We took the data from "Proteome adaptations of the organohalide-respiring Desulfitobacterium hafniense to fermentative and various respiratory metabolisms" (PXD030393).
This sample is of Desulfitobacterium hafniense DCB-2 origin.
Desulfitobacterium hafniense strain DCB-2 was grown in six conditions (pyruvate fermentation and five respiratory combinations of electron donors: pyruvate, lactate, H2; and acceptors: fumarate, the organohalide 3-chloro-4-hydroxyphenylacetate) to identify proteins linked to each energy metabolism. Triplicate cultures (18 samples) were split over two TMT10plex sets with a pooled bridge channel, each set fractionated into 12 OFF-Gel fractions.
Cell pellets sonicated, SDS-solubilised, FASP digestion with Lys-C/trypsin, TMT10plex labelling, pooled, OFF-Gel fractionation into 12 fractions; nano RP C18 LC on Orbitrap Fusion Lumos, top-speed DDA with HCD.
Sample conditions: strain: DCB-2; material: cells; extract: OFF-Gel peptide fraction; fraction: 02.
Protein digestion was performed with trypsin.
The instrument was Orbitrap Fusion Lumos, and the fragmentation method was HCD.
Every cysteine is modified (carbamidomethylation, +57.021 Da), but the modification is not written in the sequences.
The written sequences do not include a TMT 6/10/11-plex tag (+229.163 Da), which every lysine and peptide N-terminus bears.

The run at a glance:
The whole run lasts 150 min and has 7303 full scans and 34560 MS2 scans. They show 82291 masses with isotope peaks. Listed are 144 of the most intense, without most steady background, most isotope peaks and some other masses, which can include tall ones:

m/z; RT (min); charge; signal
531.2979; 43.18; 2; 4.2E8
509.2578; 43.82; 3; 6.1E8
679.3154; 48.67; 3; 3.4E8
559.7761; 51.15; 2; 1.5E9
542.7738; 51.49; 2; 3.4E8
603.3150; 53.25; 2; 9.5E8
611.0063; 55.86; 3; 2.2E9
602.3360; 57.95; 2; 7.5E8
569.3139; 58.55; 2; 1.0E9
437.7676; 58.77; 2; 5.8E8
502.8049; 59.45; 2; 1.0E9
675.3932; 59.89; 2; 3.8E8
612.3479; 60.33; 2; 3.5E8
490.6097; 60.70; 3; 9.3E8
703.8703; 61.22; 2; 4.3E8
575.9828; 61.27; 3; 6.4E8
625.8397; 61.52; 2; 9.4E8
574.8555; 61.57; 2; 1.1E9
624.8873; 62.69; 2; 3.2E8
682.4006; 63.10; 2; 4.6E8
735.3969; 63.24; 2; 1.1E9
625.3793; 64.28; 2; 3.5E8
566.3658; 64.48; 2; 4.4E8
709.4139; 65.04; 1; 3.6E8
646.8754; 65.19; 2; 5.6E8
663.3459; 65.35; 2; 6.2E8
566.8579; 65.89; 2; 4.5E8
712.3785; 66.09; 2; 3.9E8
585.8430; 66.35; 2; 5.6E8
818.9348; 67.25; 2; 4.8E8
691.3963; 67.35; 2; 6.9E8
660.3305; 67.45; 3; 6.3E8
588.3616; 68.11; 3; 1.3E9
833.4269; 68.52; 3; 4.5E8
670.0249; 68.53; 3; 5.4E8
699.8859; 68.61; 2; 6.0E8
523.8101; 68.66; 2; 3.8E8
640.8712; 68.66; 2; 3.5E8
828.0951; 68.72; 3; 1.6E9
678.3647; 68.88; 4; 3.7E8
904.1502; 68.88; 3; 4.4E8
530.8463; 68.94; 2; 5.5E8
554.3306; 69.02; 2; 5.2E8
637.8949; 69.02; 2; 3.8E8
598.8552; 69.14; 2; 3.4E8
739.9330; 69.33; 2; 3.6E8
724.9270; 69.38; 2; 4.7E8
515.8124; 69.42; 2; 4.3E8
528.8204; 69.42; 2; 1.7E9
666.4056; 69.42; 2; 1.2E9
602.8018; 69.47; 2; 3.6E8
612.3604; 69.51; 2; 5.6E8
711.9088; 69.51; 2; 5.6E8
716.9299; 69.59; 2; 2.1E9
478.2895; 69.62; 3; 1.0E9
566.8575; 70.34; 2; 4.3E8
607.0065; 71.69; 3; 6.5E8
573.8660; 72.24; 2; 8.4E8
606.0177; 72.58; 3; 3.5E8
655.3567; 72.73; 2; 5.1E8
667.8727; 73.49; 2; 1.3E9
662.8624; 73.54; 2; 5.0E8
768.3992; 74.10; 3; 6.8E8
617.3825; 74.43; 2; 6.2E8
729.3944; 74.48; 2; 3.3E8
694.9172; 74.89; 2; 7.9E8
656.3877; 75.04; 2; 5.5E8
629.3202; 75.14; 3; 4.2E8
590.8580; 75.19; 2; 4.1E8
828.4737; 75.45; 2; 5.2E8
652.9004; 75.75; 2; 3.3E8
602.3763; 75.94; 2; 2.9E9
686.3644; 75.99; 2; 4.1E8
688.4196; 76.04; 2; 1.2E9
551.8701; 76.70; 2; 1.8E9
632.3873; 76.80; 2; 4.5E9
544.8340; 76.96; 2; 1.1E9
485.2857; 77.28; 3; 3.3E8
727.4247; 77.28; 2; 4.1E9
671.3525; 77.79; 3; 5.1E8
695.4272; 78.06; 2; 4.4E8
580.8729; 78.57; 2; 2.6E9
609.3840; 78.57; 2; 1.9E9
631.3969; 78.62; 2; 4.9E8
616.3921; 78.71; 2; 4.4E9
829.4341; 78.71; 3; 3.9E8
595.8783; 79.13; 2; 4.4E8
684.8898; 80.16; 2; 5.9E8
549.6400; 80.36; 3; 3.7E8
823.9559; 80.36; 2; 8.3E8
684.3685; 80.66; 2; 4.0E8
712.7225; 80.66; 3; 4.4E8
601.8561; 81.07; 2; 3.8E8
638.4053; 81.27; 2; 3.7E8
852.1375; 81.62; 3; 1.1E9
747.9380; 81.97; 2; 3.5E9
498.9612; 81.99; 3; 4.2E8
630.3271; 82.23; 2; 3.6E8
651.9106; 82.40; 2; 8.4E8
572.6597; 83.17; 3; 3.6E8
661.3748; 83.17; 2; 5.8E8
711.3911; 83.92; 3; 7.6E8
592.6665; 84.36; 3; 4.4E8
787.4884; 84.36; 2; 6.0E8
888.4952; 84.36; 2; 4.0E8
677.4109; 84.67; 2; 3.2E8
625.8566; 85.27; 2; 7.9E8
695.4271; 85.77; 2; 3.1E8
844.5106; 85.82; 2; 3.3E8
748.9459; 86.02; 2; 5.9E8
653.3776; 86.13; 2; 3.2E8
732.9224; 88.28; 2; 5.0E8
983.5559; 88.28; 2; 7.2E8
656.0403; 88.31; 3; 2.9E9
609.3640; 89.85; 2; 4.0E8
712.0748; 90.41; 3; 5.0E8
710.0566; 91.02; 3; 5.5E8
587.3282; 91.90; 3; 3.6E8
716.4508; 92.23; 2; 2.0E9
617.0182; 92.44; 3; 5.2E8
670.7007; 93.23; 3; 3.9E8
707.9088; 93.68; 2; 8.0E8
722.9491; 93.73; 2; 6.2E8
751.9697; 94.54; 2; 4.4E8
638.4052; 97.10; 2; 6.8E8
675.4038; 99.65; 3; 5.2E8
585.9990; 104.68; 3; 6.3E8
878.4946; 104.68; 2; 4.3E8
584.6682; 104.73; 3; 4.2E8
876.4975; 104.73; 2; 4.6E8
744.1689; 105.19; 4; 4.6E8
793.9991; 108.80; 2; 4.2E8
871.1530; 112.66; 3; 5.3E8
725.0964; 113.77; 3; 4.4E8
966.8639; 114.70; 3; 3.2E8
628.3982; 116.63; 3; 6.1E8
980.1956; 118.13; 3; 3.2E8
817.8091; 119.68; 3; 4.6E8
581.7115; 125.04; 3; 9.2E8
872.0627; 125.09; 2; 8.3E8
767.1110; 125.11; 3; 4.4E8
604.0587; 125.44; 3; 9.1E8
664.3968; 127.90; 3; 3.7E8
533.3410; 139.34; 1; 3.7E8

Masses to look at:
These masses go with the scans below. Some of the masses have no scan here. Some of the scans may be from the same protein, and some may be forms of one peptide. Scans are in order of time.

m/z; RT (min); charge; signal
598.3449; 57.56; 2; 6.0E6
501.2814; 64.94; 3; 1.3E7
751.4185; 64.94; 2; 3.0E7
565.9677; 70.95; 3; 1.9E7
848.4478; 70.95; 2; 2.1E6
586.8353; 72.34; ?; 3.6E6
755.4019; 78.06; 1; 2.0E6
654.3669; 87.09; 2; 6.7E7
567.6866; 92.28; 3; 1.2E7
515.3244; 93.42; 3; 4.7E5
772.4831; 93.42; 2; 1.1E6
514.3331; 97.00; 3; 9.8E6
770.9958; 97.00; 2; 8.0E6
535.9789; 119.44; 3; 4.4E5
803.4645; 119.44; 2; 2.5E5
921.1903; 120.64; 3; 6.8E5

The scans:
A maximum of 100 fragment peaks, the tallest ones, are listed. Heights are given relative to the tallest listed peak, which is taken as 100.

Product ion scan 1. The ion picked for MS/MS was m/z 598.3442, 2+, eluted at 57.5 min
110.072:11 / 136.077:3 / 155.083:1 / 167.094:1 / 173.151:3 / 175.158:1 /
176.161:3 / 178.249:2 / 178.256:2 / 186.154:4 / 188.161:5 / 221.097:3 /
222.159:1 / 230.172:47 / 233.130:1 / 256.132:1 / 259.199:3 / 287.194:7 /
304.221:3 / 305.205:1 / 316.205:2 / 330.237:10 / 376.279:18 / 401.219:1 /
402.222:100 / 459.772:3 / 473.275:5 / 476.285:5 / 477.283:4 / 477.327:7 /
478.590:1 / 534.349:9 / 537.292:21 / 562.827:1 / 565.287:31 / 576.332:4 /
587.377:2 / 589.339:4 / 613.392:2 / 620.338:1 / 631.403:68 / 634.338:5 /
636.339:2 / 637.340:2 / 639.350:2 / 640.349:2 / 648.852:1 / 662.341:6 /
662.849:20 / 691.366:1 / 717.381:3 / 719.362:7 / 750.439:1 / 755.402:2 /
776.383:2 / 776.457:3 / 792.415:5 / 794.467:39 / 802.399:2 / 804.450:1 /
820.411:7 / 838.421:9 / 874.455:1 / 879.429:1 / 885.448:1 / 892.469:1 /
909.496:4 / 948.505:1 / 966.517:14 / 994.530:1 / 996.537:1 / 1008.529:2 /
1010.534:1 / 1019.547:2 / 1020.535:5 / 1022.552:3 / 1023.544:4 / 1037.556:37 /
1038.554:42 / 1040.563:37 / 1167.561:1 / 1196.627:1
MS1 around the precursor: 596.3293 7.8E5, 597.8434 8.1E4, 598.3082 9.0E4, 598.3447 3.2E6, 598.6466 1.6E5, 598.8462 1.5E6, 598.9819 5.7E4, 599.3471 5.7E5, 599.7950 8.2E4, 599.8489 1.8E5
Fragment ions: y1+ +K 376.279, y2+ +T 477.327, y3+ +G 534.349, y4+ +P 631.403, y4++ 316.205, y5+ +Y 794.467, y6+ +D 909.496, b1+ +G 287.194, b2+ +D 402.222, b3+ +Y 565.287, b4+ +P 662.341, b5+ +G 719.362, b6+ +T 820.411, y4-H2O+ 613.392, y5-H2O+ 776.457, y6-NH3+ 892.469, b6-H2O+ 802.399, a1+ 259.199, a3+ 537.292, a5+ 691.366, a6+ 792.415, precursor-H2O++ 589.339, internal PG 155.083, internal PGT 256.132, immonium Y 136.077, intact tag 230.172
Possible peptides:
#1 GDYPGTK 99%

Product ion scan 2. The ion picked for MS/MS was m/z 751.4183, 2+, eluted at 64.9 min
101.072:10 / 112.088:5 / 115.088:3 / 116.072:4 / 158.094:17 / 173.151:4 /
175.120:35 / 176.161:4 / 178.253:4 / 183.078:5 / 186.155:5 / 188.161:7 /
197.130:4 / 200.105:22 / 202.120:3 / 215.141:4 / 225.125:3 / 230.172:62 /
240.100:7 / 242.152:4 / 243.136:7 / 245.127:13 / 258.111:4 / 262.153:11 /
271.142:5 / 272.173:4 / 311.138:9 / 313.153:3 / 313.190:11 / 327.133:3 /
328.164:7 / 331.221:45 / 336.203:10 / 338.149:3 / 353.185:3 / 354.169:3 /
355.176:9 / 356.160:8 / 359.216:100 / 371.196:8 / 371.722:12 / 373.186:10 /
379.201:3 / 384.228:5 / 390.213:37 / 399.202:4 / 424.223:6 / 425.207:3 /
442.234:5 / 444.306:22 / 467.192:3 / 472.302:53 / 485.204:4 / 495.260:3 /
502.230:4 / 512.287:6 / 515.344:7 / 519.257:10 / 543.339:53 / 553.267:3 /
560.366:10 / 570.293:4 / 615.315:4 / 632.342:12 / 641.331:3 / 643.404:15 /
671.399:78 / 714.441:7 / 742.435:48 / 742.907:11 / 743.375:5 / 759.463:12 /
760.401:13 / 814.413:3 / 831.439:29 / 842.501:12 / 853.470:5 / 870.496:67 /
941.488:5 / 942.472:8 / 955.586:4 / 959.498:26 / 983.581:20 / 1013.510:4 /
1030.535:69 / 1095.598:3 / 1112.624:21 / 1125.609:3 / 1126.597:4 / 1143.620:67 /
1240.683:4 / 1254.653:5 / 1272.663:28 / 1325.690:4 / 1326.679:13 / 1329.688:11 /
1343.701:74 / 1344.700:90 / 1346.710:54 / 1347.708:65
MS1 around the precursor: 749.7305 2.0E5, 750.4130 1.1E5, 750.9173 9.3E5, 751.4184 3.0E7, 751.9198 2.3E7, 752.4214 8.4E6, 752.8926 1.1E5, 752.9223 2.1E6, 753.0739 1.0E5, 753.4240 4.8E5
Fragment ions: y1+ +R 175.120, y2+ +S 262.153, y3+ +Q 390.213, y4+ +E 519.257, y5+ +L 632.342, y6+ +Q 760.401, y7+ +A 831.439, y8+ +Q 959.498, y9+ +A 1030.535, y10+ +I 1143.620, b1+ +E 359.216, b2+ +I 472.302, b3+ +A 543.339, b4+ +Q 671.399, b5+ +A 742.435, b6+ +Q 870.496, b7+ +L 983.581, b8+ +E 1112.624, b9+ +Q 1240.683, y1-NH3+ 158.094, y2-NH3+ 245.127, y3-NH3+ 373.186, y4-NH3+ 502.230, y5-NH3+ 615.315, y6-NH3+ 743.375, y7-NH3+ 814.413, y8-H2O+ 941.488, y8-NH3+ 942.472, y9-NH3+ 1013.510, y10-H2O+ 1125.609, y10-NH3+ 1126.597, b6-NH3+ 853.470, b8-NH3+ 1095.598, a1+ 331.221, a2+ 444.306, a3+ 515.344, a4+ 643.404, a5+ 714.441, a6+ 842.501, a7+ 955.586, precursor-NH3++ 742.907, internal AQ 200.105, internal LE-CO 215.141, internal LE-H2O 225.125, internal EQ-H2O 240.100, internal QL 242.152, internal LE 243.136, internal EQ 258.111, internal AQA 271.142, internal IAQ 313.190, internal QAQ 328.164, internal QLE-H2O 353.185, internal QLE 371.196, internal IAQA 384.228, internal AQAQ 399.202, internal AQLE 442.234, immonium Q 101.072, immonium R-NH3 112.088, intact tag 230.172
Possible peptides:
#1 EIAQAQLEQSR 99%

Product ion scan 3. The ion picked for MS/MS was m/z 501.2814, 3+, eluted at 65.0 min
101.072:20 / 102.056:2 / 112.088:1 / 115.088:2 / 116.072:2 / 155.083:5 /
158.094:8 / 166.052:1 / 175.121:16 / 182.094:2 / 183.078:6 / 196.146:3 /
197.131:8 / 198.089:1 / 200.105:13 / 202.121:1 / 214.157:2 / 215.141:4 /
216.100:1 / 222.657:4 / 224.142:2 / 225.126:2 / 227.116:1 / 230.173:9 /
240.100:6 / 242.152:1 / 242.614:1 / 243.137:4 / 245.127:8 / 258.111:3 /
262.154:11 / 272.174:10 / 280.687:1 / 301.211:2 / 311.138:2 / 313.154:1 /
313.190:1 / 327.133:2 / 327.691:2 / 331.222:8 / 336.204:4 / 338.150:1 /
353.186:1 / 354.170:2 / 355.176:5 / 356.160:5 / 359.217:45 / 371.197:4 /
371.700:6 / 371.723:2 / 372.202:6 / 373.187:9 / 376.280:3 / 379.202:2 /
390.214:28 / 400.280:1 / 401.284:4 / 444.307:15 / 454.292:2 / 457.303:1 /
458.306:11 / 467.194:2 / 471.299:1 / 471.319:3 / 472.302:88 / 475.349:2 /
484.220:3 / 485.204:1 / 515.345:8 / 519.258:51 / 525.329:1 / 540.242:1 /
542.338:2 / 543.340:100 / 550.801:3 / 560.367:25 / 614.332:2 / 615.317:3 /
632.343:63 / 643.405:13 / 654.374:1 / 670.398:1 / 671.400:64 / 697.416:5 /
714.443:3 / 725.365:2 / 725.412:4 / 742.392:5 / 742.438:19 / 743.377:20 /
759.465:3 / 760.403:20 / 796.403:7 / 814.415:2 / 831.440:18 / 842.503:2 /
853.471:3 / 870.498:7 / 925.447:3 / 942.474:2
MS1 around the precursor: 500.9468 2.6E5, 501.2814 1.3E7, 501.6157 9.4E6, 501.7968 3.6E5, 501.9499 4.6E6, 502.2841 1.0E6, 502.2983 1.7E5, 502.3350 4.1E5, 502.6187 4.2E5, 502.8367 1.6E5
The same neutral mass as scan 2, in a different charge state and at about the same time. Recurring here: that scan's b6+, y1+, y2+, y3+, y4+, y5+, y6+ and y7+.
Fragment ions: y1+ +R 175.121, y2+ +S 262.154, y3+ +Q 390.214, y4+ +E 519.258, y5+ +L 632.343, y6+ +Q 760.403, y7+ +A 831.440, b1+ +E 359.217, b2+ +I 472.302, b3+ +A 543.340, b4+ +Q 671.400, b5+ +A 742.438, b6+ +Q 870.498, y1-NH3+ 158.094, y2-NH3+ 245.127, y3-H2O+ 372.202, y3-NH3+ 373.187, y5-H2O+ 614.332, y5-NH3+ 615.317, y6-H2O+ 742.392, y6-NH3+ 743.377, y6-H2O++ 371.700, y7-NH3+ 814.415, y8-NH3+ 942.474, b2-H2O+ 454.292, b3-H2O+ 525.329, b4-NH3+ 654.374, b5-NH3+ 725.412, b6-NH3+ 853.471, a1+ 331.222, a2+ 444.307, a3+ 515.345, a4+ 643.405, a5+ 714.443, a6+ 842.503, internal QS-H2O 198.089, internal AQ 200.105, internal QL-CO 214.157, internal LE-CO 215.141, internal QS 216.100, internal LE-H2O 225.126, internal EQ-H2O 240.100, internal QL 242.152, internal LE 243.137, internal EQ 258.111, internal IAQ 313.190, internal QLE-H2O 353.186, internal QLE 371.197, immonium Q 101.072, immonium E 102.056, immonium R-NH3 112.088, intact tag 230.173
Possible peptides:
#1 EIAQAQLEQSR 99%

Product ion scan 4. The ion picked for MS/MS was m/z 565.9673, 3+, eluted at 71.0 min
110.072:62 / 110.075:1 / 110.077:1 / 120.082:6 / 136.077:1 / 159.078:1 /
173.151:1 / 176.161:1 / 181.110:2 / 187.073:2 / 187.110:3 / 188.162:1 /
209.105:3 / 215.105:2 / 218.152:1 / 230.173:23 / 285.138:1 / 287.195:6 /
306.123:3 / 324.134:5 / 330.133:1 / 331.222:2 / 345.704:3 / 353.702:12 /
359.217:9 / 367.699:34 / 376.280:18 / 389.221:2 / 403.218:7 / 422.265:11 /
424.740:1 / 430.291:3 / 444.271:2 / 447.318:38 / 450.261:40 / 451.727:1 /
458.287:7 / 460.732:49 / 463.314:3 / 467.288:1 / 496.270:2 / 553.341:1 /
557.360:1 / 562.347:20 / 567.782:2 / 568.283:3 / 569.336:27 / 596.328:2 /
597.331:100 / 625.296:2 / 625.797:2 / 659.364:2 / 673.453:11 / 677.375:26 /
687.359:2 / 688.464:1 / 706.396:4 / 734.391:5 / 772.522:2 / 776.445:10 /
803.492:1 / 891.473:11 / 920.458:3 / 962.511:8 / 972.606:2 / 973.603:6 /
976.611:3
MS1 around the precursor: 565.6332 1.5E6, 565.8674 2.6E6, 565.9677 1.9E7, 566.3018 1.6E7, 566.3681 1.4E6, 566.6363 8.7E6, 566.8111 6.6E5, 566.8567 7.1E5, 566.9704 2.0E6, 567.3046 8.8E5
Fragment ions: y1+ +K 376.280, y2+ +A 447.318, y3+ +D 562.347, y4+ +D 677.375, y5+ +V 776.445, y6+ +D 891.473, y7+ +A 962.511, b1+ +G 287.195, b2+ +Y 450.261, b3+ +F 597.331, b4+ +H 734.391, b4++ 367.699, b5++ +A 403.218, b6+ +D 920.458, b6++ 460.732, b8++ +VD 567.782, b9++ +D 625.296, y2-NH3+ 430.291, y4-H2O+ 659.364, b6-H2O++ 451.727, a2+ 422.265, a3+ 569.336, a4+ 706.396, internal AD-CO 159.078, internal HA-CO 181.110, internal AD 187.073, internal DV-CO 187.110, internal HA 209.105, internal DV 215.105, internal FH 285.138, internal HAD 324.134, internal DVD 330.133, immonium H 110.072, immonium F 120.082, immonium Y 136.077, intact tag 230.173, b8++ iso1 568.283, b9++ iso1 625.797
Possible peptides:
#1 GYFHADVDDAK 99%

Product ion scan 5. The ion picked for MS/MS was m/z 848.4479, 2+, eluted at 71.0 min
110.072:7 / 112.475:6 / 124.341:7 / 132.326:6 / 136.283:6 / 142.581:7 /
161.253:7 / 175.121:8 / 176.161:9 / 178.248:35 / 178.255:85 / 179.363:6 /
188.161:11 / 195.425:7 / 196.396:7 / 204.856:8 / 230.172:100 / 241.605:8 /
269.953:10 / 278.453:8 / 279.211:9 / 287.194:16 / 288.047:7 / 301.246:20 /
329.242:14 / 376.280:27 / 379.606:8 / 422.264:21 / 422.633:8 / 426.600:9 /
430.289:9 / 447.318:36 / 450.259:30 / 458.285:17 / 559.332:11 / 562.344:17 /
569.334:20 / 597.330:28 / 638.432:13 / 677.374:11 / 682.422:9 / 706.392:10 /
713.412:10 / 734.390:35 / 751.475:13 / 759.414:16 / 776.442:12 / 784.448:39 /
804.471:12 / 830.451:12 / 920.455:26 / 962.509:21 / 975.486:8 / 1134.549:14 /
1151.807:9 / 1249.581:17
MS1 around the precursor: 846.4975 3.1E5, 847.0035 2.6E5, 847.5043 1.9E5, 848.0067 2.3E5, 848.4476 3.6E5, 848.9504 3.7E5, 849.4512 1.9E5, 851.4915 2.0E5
Same neutral mass as scan 4, in a different charge state and at about the same time. Recurring here: scan 4's b4+, b6+, y1+, y2+, y3+, y4+, y5+ and y7+.
Fragment ions: y1+ +K 376.280, y2+ +A 447.318, y3+ +D 562.344, y4+ +D 677.374, y5+ +V 776.442, y7+ +AD 962.509, b1+ +G 287.194, b2+ +Y 450.259, b3+ +F 597.330, b4+ +H 734.390, b6+ +AD 920.455, b8+ +VD 1134.549, b9+ +D 1249.581, y2-NH3+ 430.289, y5-NH3+ 759.414, a2+ 422.264, a3+ 569.334, a4+ 706.392, immonium H 110.072, intact tag 230.172
Possible peptides:
#1 GYFHADVDDAK 99%

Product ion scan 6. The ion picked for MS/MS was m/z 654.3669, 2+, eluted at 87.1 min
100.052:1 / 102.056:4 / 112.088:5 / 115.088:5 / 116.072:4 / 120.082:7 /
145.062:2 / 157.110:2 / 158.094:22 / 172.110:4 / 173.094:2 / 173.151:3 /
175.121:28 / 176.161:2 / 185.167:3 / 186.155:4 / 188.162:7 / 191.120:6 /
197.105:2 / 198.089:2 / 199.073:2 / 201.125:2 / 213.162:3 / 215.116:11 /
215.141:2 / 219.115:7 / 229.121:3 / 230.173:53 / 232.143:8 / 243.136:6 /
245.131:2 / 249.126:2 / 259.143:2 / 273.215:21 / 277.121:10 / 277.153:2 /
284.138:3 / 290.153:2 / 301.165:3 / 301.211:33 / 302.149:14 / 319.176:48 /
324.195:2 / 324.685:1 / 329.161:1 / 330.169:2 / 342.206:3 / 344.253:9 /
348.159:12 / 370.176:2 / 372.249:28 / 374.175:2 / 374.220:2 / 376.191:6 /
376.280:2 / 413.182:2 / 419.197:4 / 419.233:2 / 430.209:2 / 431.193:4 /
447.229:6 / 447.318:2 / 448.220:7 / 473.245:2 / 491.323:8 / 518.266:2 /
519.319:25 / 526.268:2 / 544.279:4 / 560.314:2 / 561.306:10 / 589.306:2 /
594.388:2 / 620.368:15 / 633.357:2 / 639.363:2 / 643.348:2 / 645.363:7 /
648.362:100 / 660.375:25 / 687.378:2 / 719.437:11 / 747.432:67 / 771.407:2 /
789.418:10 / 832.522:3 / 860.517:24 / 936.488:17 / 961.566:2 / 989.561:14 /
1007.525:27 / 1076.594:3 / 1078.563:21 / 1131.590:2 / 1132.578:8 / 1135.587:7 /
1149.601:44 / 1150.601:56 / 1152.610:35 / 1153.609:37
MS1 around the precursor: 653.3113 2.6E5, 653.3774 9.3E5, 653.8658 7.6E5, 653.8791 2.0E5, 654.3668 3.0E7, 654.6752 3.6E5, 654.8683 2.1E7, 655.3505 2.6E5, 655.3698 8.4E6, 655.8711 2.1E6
Fragment ions: y1+ +R 175.121, y2+ +G 232.143, y3+ +S 319.176, y4+ +E 448.220, y5+ +L 561.306, y6+ +V 660.375, y7+ +E 789.418, y8+ +F 936.488, y9+ +A 1007.525, b1+ +A 301.211, b2+ +A 372.249, b3+ +F 519.319, b4+ +E 648.362, b5+ +V 747.432, b6+ +L 860.517, b7+ +E 989.561, b8+ +S 1076.594, y1-H2O+ 157.110, y1-NH3+ 158.094, y2-NH3+ 215.116, y3-H2O+ 301.165, y3-NH3+ 302.149, y4-H2O+ 430.209, y4-NH3+ 431.193, y5-NH3+ 544.279, y6-NH3+ 643.348, y7-H2O+ 771.407, a1+ 273.215, a2+ 344.253, a3+ 491.323, a4+ 620.368, a5+ 719.437, a6+ 832.522, a7+ 961.566, precursor-H2O++ 645.363, internal SG 145.062, internal VL-CO 185.167, internal AF-CO 191.120, internal EV-CO 201.125, internal VL 213.162, internal LE-CO 215.141, internal AF 219.115, internal EV 229.121, internal LE 243.136, internal FE-CO 249.126, internal FE 277.121, internal EVL-H2O 324.195, internal LES 330.169, internal EVL 342.206, internal AFE 348.159, internal FEV 376.191, internal AFEV 447.229, immonium E 102.056, immonium R-NH3 112.088, immonium F 120.082, intact tag 230.173
Possible peptides:
#1 AAFEVLESGR 99%

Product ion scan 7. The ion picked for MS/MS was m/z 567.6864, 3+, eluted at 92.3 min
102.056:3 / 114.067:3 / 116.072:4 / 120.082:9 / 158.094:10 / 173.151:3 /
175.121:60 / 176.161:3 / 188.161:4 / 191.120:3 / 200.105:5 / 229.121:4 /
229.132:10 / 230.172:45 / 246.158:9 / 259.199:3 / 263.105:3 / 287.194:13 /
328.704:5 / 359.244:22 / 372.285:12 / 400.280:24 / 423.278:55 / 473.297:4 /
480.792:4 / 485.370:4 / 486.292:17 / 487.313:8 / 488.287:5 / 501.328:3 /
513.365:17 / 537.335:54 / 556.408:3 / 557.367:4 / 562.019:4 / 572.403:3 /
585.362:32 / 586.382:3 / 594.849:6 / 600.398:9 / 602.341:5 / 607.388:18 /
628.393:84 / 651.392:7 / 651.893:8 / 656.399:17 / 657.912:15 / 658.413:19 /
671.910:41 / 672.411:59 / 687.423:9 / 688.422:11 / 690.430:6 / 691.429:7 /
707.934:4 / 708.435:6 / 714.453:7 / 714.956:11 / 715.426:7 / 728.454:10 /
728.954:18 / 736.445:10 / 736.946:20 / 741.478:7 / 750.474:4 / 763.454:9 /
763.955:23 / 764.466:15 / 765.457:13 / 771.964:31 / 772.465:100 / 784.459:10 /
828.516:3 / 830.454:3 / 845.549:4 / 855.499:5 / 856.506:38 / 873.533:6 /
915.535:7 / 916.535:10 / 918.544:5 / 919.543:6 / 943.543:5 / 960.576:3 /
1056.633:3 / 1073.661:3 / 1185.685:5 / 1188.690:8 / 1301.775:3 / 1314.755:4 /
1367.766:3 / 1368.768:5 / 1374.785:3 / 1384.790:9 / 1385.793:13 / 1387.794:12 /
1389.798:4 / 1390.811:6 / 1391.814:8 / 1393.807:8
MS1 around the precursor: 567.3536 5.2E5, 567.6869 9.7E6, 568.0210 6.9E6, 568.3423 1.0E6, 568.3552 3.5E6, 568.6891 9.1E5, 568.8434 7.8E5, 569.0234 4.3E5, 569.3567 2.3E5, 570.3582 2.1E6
Fragment ions: y1+ +R 175.121, y2+ +A 246.158, y3+ +I 359.244, y4+ +E 488.287, y5+ +K 845.549, y5++ 423.278, y6+ +D 960.576, y6++ 480.792, y7+ +L 1073.661, y7++ 537.335, y8+ +D 1188.690, y8++ 594.849, y9+ +L 1301.775, y9++ 651.392, y10++ +L 707.934, b1+ +G 287.194, b2+ +L 400.280, b3+ +L 513.365, b4+ +D 628.393, b5+ +L 741.478, b6+ +D 856.506, b7++ +K 607.388, b8++ +E 671.910, b9++ +I 728.454, y1-NH3+ 158.094, y2-NH3+ 229.132, y5-NH3+ 828.516, y6-NH3+ 943.543, y7-NH3+ 1056.633, a1+ 259.199, a2+ 372.285, a3+ 485.370, a4+ 600.398, internal LD 229.121, internal DK 473.297, internal KE 487.313, internal LDK 586.382, internal DKE 602.341, internal LDKE 715.426, immonium E 102.056, intact tag 230.172, y9++ iso1 651.893, b8++ iso1 672.411, y10++ iso1 708.435, b9++ iso1 728.954
Possible peptides:
#1 GLLDLDKEIAR 99%

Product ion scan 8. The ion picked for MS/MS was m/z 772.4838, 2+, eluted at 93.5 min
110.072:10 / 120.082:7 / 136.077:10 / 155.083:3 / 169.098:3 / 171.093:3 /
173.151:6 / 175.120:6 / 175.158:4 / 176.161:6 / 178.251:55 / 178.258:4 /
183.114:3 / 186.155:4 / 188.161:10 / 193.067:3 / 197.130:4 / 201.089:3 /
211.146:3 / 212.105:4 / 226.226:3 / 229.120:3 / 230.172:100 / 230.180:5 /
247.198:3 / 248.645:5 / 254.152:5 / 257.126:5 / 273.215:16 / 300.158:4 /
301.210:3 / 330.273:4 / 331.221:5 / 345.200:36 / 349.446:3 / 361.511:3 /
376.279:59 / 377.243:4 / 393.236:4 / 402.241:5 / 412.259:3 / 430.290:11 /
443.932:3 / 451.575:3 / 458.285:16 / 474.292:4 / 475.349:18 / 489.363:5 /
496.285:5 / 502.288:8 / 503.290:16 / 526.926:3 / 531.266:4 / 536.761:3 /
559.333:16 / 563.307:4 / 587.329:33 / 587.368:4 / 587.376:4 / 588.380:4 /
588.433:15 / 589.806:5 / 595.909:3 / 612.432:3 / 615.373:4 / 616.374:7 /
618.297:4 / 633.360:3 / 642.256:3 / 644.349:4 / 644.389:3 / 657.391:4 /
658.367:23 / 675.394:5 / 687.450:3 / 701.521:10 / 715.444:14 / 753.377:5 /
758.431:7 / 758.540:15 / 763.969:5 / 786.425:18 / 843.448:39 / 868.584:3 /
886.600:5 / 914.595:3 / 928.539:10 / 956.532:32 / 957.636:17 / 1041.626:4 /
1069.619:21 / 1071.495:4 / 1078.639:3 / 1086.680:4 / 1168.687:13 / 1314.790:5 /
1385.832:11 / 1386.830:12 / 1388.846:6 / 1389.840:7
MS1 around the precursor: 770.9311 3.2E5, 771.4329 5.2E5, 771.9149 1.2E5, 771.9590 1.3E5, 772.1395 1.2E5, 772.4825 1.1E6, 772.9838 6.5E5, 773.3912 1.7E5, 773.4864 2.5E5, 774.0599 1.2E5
Fragment ions: y1+ +K 376.279, y2+ +V 475.349, y3+ +L 588.433, y4+ +L 701.521, y5+ +G 758.540, y6+ +Q 886.600, y7+ +A 957.636, y8+ +E 1086.680, b1+ +D 345.200, b2+ +L 458.285, b3+ +E 587.329, b4+ +A 658.367, b5+ +Q 786.425, b6+ +G 843.448, b7+ +L 956.532, b8+ +L 1069.619, b9+ +V 1168.687, a2+ 430.290, a3+ 559.333, a5+ 758.431, a7+ 928.539, a8+ 1041.626, precursor-NH3++ 763.969, internal EA 201.089, internal AQG 257.126, internal QGLL 412.259, intact tag 230.172
Possible peptides:
#1 DLEAQGLLVK 99%

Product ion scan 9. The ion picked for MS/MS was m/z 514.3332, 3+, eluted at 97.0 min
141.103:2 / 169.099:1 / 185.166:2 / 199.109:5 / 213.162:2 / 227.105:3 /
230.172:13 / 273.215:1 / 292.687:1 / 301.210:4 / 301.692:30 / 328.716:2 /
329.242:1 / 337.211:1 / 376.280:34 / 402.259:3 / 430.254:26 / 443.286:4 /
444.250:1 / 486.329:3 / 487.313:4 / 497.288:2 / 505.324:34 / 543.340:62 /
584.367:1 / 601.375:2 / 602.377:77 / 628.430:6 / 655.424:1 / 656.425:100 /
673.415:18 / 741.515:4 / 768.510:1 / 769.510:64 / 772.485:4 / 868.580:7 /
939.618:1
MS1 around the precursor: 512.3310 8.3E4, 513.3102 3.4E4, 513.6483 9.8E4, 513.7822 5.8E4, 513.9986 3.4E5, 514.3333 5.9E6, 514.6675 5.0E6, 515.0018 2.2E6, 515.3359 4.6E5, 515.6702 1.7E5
Fragment ions: y1+ +K 376.280, y2+ +E 505.324, y3+ +P 602.377, y3++ 301.692, y4+ +A 673.415, y4++ 337.211, y5+ +V 772.485, y6++ +L 443.286, b1+ +A 301.210, b2+ +E 430.254, b3+ +I 543.340, b4+ +I 656.425, b5+ +L 769.510, b6+ +V 868.580, b7+ +A 939.618, y2-H2O+ 487.313, y3-H2O+ 584.367, y3-H2O++ 292.687, a1+ 273.215, a2+ 402.259, a4+ 628.430, a5+ 741.515, internal AP-CO 141.103, internal AP 169.099, internal LV-CO 185.166, internal PE-CO 199.109, internal LV 213.162, internal PE 227.105, intact tag 230.172
Possible peptides:
#1 AEIILVAPEK 99%

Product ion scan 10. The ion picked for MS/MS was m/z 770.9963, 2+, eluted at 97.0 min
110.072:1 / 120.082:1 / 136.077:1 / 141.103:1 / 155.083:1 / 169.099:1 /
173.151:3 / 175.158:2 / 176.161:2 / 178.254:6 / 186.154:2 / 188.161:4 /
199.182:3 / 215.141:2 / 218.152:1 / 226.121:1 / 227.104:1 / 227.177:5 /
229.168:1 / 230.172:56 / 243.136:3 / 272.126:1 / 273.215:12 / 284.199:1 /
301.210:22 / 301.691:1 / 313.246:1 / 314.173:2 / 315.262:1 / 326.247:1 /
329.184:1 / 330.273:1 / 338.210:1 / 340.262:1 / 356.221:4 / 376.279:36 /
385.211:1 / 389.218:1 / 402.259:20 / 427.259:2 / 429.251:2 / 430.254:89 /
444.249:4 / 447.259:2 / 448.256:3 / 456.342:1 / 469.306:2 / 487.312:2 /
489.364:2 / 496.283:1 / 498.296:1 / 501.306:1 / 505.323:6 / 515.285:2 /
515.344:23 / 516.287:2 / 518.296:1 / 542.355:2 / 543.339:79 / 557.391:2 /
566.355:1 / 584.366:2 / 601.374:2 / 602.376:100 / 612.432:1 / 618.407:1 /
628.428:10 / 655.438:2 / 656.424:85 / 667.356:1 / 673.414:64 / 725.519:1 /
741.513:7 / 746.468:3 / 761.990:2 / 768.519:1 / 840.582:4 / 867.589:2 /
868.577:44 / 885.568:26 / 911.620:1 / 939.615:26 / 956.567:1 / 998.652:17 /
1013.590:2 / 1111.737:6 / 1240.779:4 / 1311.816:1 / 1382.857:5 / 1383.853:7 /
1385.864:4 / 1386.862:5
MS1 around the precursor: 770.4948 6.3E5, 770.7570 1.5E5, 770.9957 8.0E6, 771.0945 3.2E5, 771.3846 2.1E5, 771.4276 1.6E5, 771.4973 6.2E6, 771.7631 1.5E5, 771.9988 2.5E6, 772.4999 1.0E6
Same neutral mass as scan 9, in a different charge state and at about the same time. Shared peaks include that scan's b3+, b4+, b6+, b7+, y1+, y2+, y3+ and y4+.
Fragment ions: y1+ +K 376.279, y2+ +E 505.323, y3+ +P 602.376, y4+ +A 673.414, y6+ +LV 885.568, y7+ +I 998.652, y8+ +I 1111.737, y9+ +E 1240.779, b1+ +A 301.210, b2+ +E 430.254, b3+ +I 543.339, b4+ +I 656.424, b6+ +LV 868.577, b7+ +A 939.615, y2-H2O+ 487.312, y3-H2O+ 584.366, a1+ 273.215, a2+ 402.259, a3+ 515.344, a4+ 628.428, a6+ 840.582, a7+ 911.620, precursor-H2O++ 761.990, internal AP-CO 141.103, internal AP 169.099, internal II-CO 199.182, internal EI-CO 215.141, internal PE 227.104, internal II 227.177, internal EI 243.136, internal LVA 284.199, internal ILV 326.247, internal EII-H2O 338.210, internal IIL 340.262, internal EII 356.221, internal EIIL 469.306, intact tag 230.172
Possible peptides:
#1 AEIILVAPEK 99%

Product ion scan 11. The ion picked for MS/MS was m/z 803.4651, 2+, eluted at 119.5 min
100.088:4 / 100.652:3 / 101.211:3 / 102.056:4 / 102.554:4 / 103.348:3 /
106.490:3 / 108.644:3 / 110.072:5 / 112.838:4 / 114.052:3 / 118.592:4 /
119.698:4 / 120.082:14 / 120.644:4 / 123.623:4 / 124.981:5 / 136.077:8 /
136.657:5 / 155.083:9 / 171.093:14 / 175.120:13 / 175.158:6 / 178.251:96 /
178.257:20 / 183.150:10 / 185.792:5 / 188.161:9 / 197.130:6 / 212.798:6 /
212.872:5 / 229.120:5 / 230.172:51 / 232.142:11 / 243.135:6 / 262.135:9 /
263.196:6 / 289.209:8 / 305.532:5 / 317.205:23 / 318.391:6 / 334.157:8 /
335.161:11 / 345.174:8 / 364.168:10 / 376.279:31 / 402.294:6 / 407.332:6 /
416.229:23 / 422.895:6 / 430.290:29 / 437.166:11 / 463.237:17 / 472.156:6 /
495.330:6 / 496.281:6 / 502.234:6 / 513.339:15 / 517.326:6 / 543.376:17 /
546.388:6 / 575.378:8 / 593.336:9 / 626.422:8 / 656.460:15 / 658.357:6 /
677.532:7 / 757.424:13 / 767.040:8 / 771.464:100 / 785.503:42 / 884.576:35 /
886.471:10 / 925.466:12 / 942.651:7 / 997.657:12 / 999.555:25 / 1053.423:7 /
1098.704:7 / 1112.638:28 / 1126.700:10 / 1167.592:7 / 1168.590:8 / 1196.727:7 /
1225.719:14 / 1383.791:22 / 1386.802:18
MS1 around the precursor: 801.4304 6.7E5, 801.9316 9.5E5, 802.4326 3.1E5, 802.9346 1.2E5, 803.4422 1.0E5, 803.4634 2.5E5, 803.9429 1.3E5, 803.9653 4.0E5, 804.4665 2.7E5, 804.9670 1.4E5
Fragment ions: y1+ +R 175.120, b1+ +S 317.205, b2+ +I 430.290, b3+ +L 543.376, b4+ +L 656.460, b5+ +E 785.503, b6+ +V 884.576, b7+ +L 997.657, b8+ +E 1126.700, y4-CH4SO+ 416.229, y6-CH4SO+ 658.357, y7-CH4SO+ 757.424, y8-CH4SO+ 886.471, y9-CH4SO+ 999.555, y10-CH4SO+ 1112.638, y11-CH4SO+ 1225.719, a1+ 289.209, a2+ 402.294, a8+ 1098.704, precursor-CH4SO++ 771.464, immonium E 102.056, intact tag 230.172
Possible peptides:
#1 SILLEVLEGTM[Oxidation]R 99%

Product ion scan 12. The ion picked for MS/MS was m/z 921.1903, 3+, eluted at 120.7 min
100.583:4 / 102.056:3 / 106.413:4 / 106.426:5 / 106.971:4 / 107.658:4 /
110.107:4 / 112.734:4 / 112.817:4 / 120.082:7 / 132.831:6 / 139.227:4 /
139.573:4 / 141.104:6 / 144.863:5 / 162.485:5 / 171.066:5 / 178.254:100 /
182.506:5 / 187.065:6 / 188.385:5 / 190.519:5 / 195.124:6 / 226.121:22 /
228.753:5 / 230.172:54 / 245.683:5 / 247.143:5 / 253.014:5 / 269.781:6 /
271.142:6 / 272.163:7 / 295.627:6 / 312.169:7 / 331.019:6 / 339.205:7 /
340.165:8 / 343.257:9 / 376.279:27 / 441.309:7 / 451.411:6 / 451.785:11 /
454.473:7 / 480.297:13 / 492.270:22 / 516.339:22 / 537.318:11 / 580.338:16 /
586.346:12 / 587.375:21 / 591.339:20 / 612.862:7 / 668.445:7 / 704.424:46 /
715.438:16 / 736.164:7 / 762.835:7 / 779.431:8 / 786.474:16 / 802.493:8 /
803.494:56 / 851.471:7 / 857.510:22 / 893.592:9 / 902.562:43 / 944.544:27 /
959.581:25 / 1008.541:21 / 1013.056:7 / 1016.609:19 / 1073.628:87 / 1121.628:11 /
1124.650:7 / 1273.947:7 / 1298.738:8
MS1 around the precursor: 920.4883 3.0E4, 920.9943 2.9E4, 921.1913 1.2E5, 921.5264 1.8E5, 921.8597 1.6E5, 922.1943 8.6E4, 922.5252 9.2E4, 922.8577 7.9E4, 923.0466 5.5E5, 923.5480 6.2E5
Fragment ions: y1+ +K 376.279, y3+ +GM[Oxidation] 580.338, y5+ +QA 779.431, y8+ +SAA 1008.541, y9+ +I 1121.628, b2+ +FD 492.270, b3+ +V 591.339, b4+ +I 704.424, b5+ +V 803.494, b6+ +V 902.562, b7+ +G 959.581, b8+ +G 1016.609, b9+ +G 1073.628, b12+ +PAG 1298.738, y3-CH4SO+ 516.339, y4-CH4SO+ 587.375, y5-CH4SO+ 715.438, y6-CH4SO+ 786.474, y7-CH4SO+ 857.510, y8-CH4SO+ 944.544, internal GPA 226.121, internal AAQ 271.142, internal LSA 272.163, internal PAGL 339.205, immonium F 120.082, intact tag 230.172
Possible peptides:
#1 FDVIVVGGGPAGLSAAISAAQAGM[Oxidation]K 99%

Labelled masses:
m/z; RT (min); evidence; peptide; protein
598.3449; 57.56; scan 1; GDYPGTK; Electron-transferring-flavoprotein dehydrogenase (B8FX79)
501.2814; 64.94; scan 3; EIAQAQLEQSR; valS
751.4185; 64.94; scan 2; EIAQAQLEQSR; valS
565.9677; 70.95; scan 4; GYFHADVDDAK; valS
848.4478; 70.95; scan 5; GYFHADVDDAK; valS
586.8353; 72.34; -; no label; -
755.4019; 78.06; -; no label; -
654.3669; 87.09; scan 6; AAFEVLESGR; valS
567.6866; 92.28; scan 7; GLLDLDKEIAR; valS
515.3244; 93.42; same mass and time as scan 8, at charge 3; DLEAQGLLVK; valS
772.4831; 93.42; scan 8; DLEAQGLLVK; valS
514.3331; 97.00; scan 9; AEIILVAPEK; valS
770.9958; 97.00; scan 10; AEIILVAPEK; valS
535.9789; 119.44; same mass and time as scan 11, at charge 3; SILLEVLEGTM[Oxidation]R; valS
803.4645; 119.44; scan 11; SILLEVLEGTM[Oxidation]R; valS
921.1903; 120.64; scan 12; FDVIVVGGGPAGLSAAISAAQAGM[Oxidation]K; Electron-transferring-flavoprotein dehydrogenase (B8FX79)

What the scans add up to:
- Scans 1 and 12: 2 peptides of Electron-transferring-flavoprotein dehydrogenase (Dhaf_2774, B8FX79). These scans cover residues 4-28 and 35-41 of its 430 residues.
- Scans 2, 3, 4, 5, 6, 7, 8, 9, 10 and 11: 7 peptides of Valine--tRNA ligase (valS, B8FVG4). These scans cover residues 28-38, 328-337, 671-682, 751-770, 811-821 and 825-835 of its 881 residues.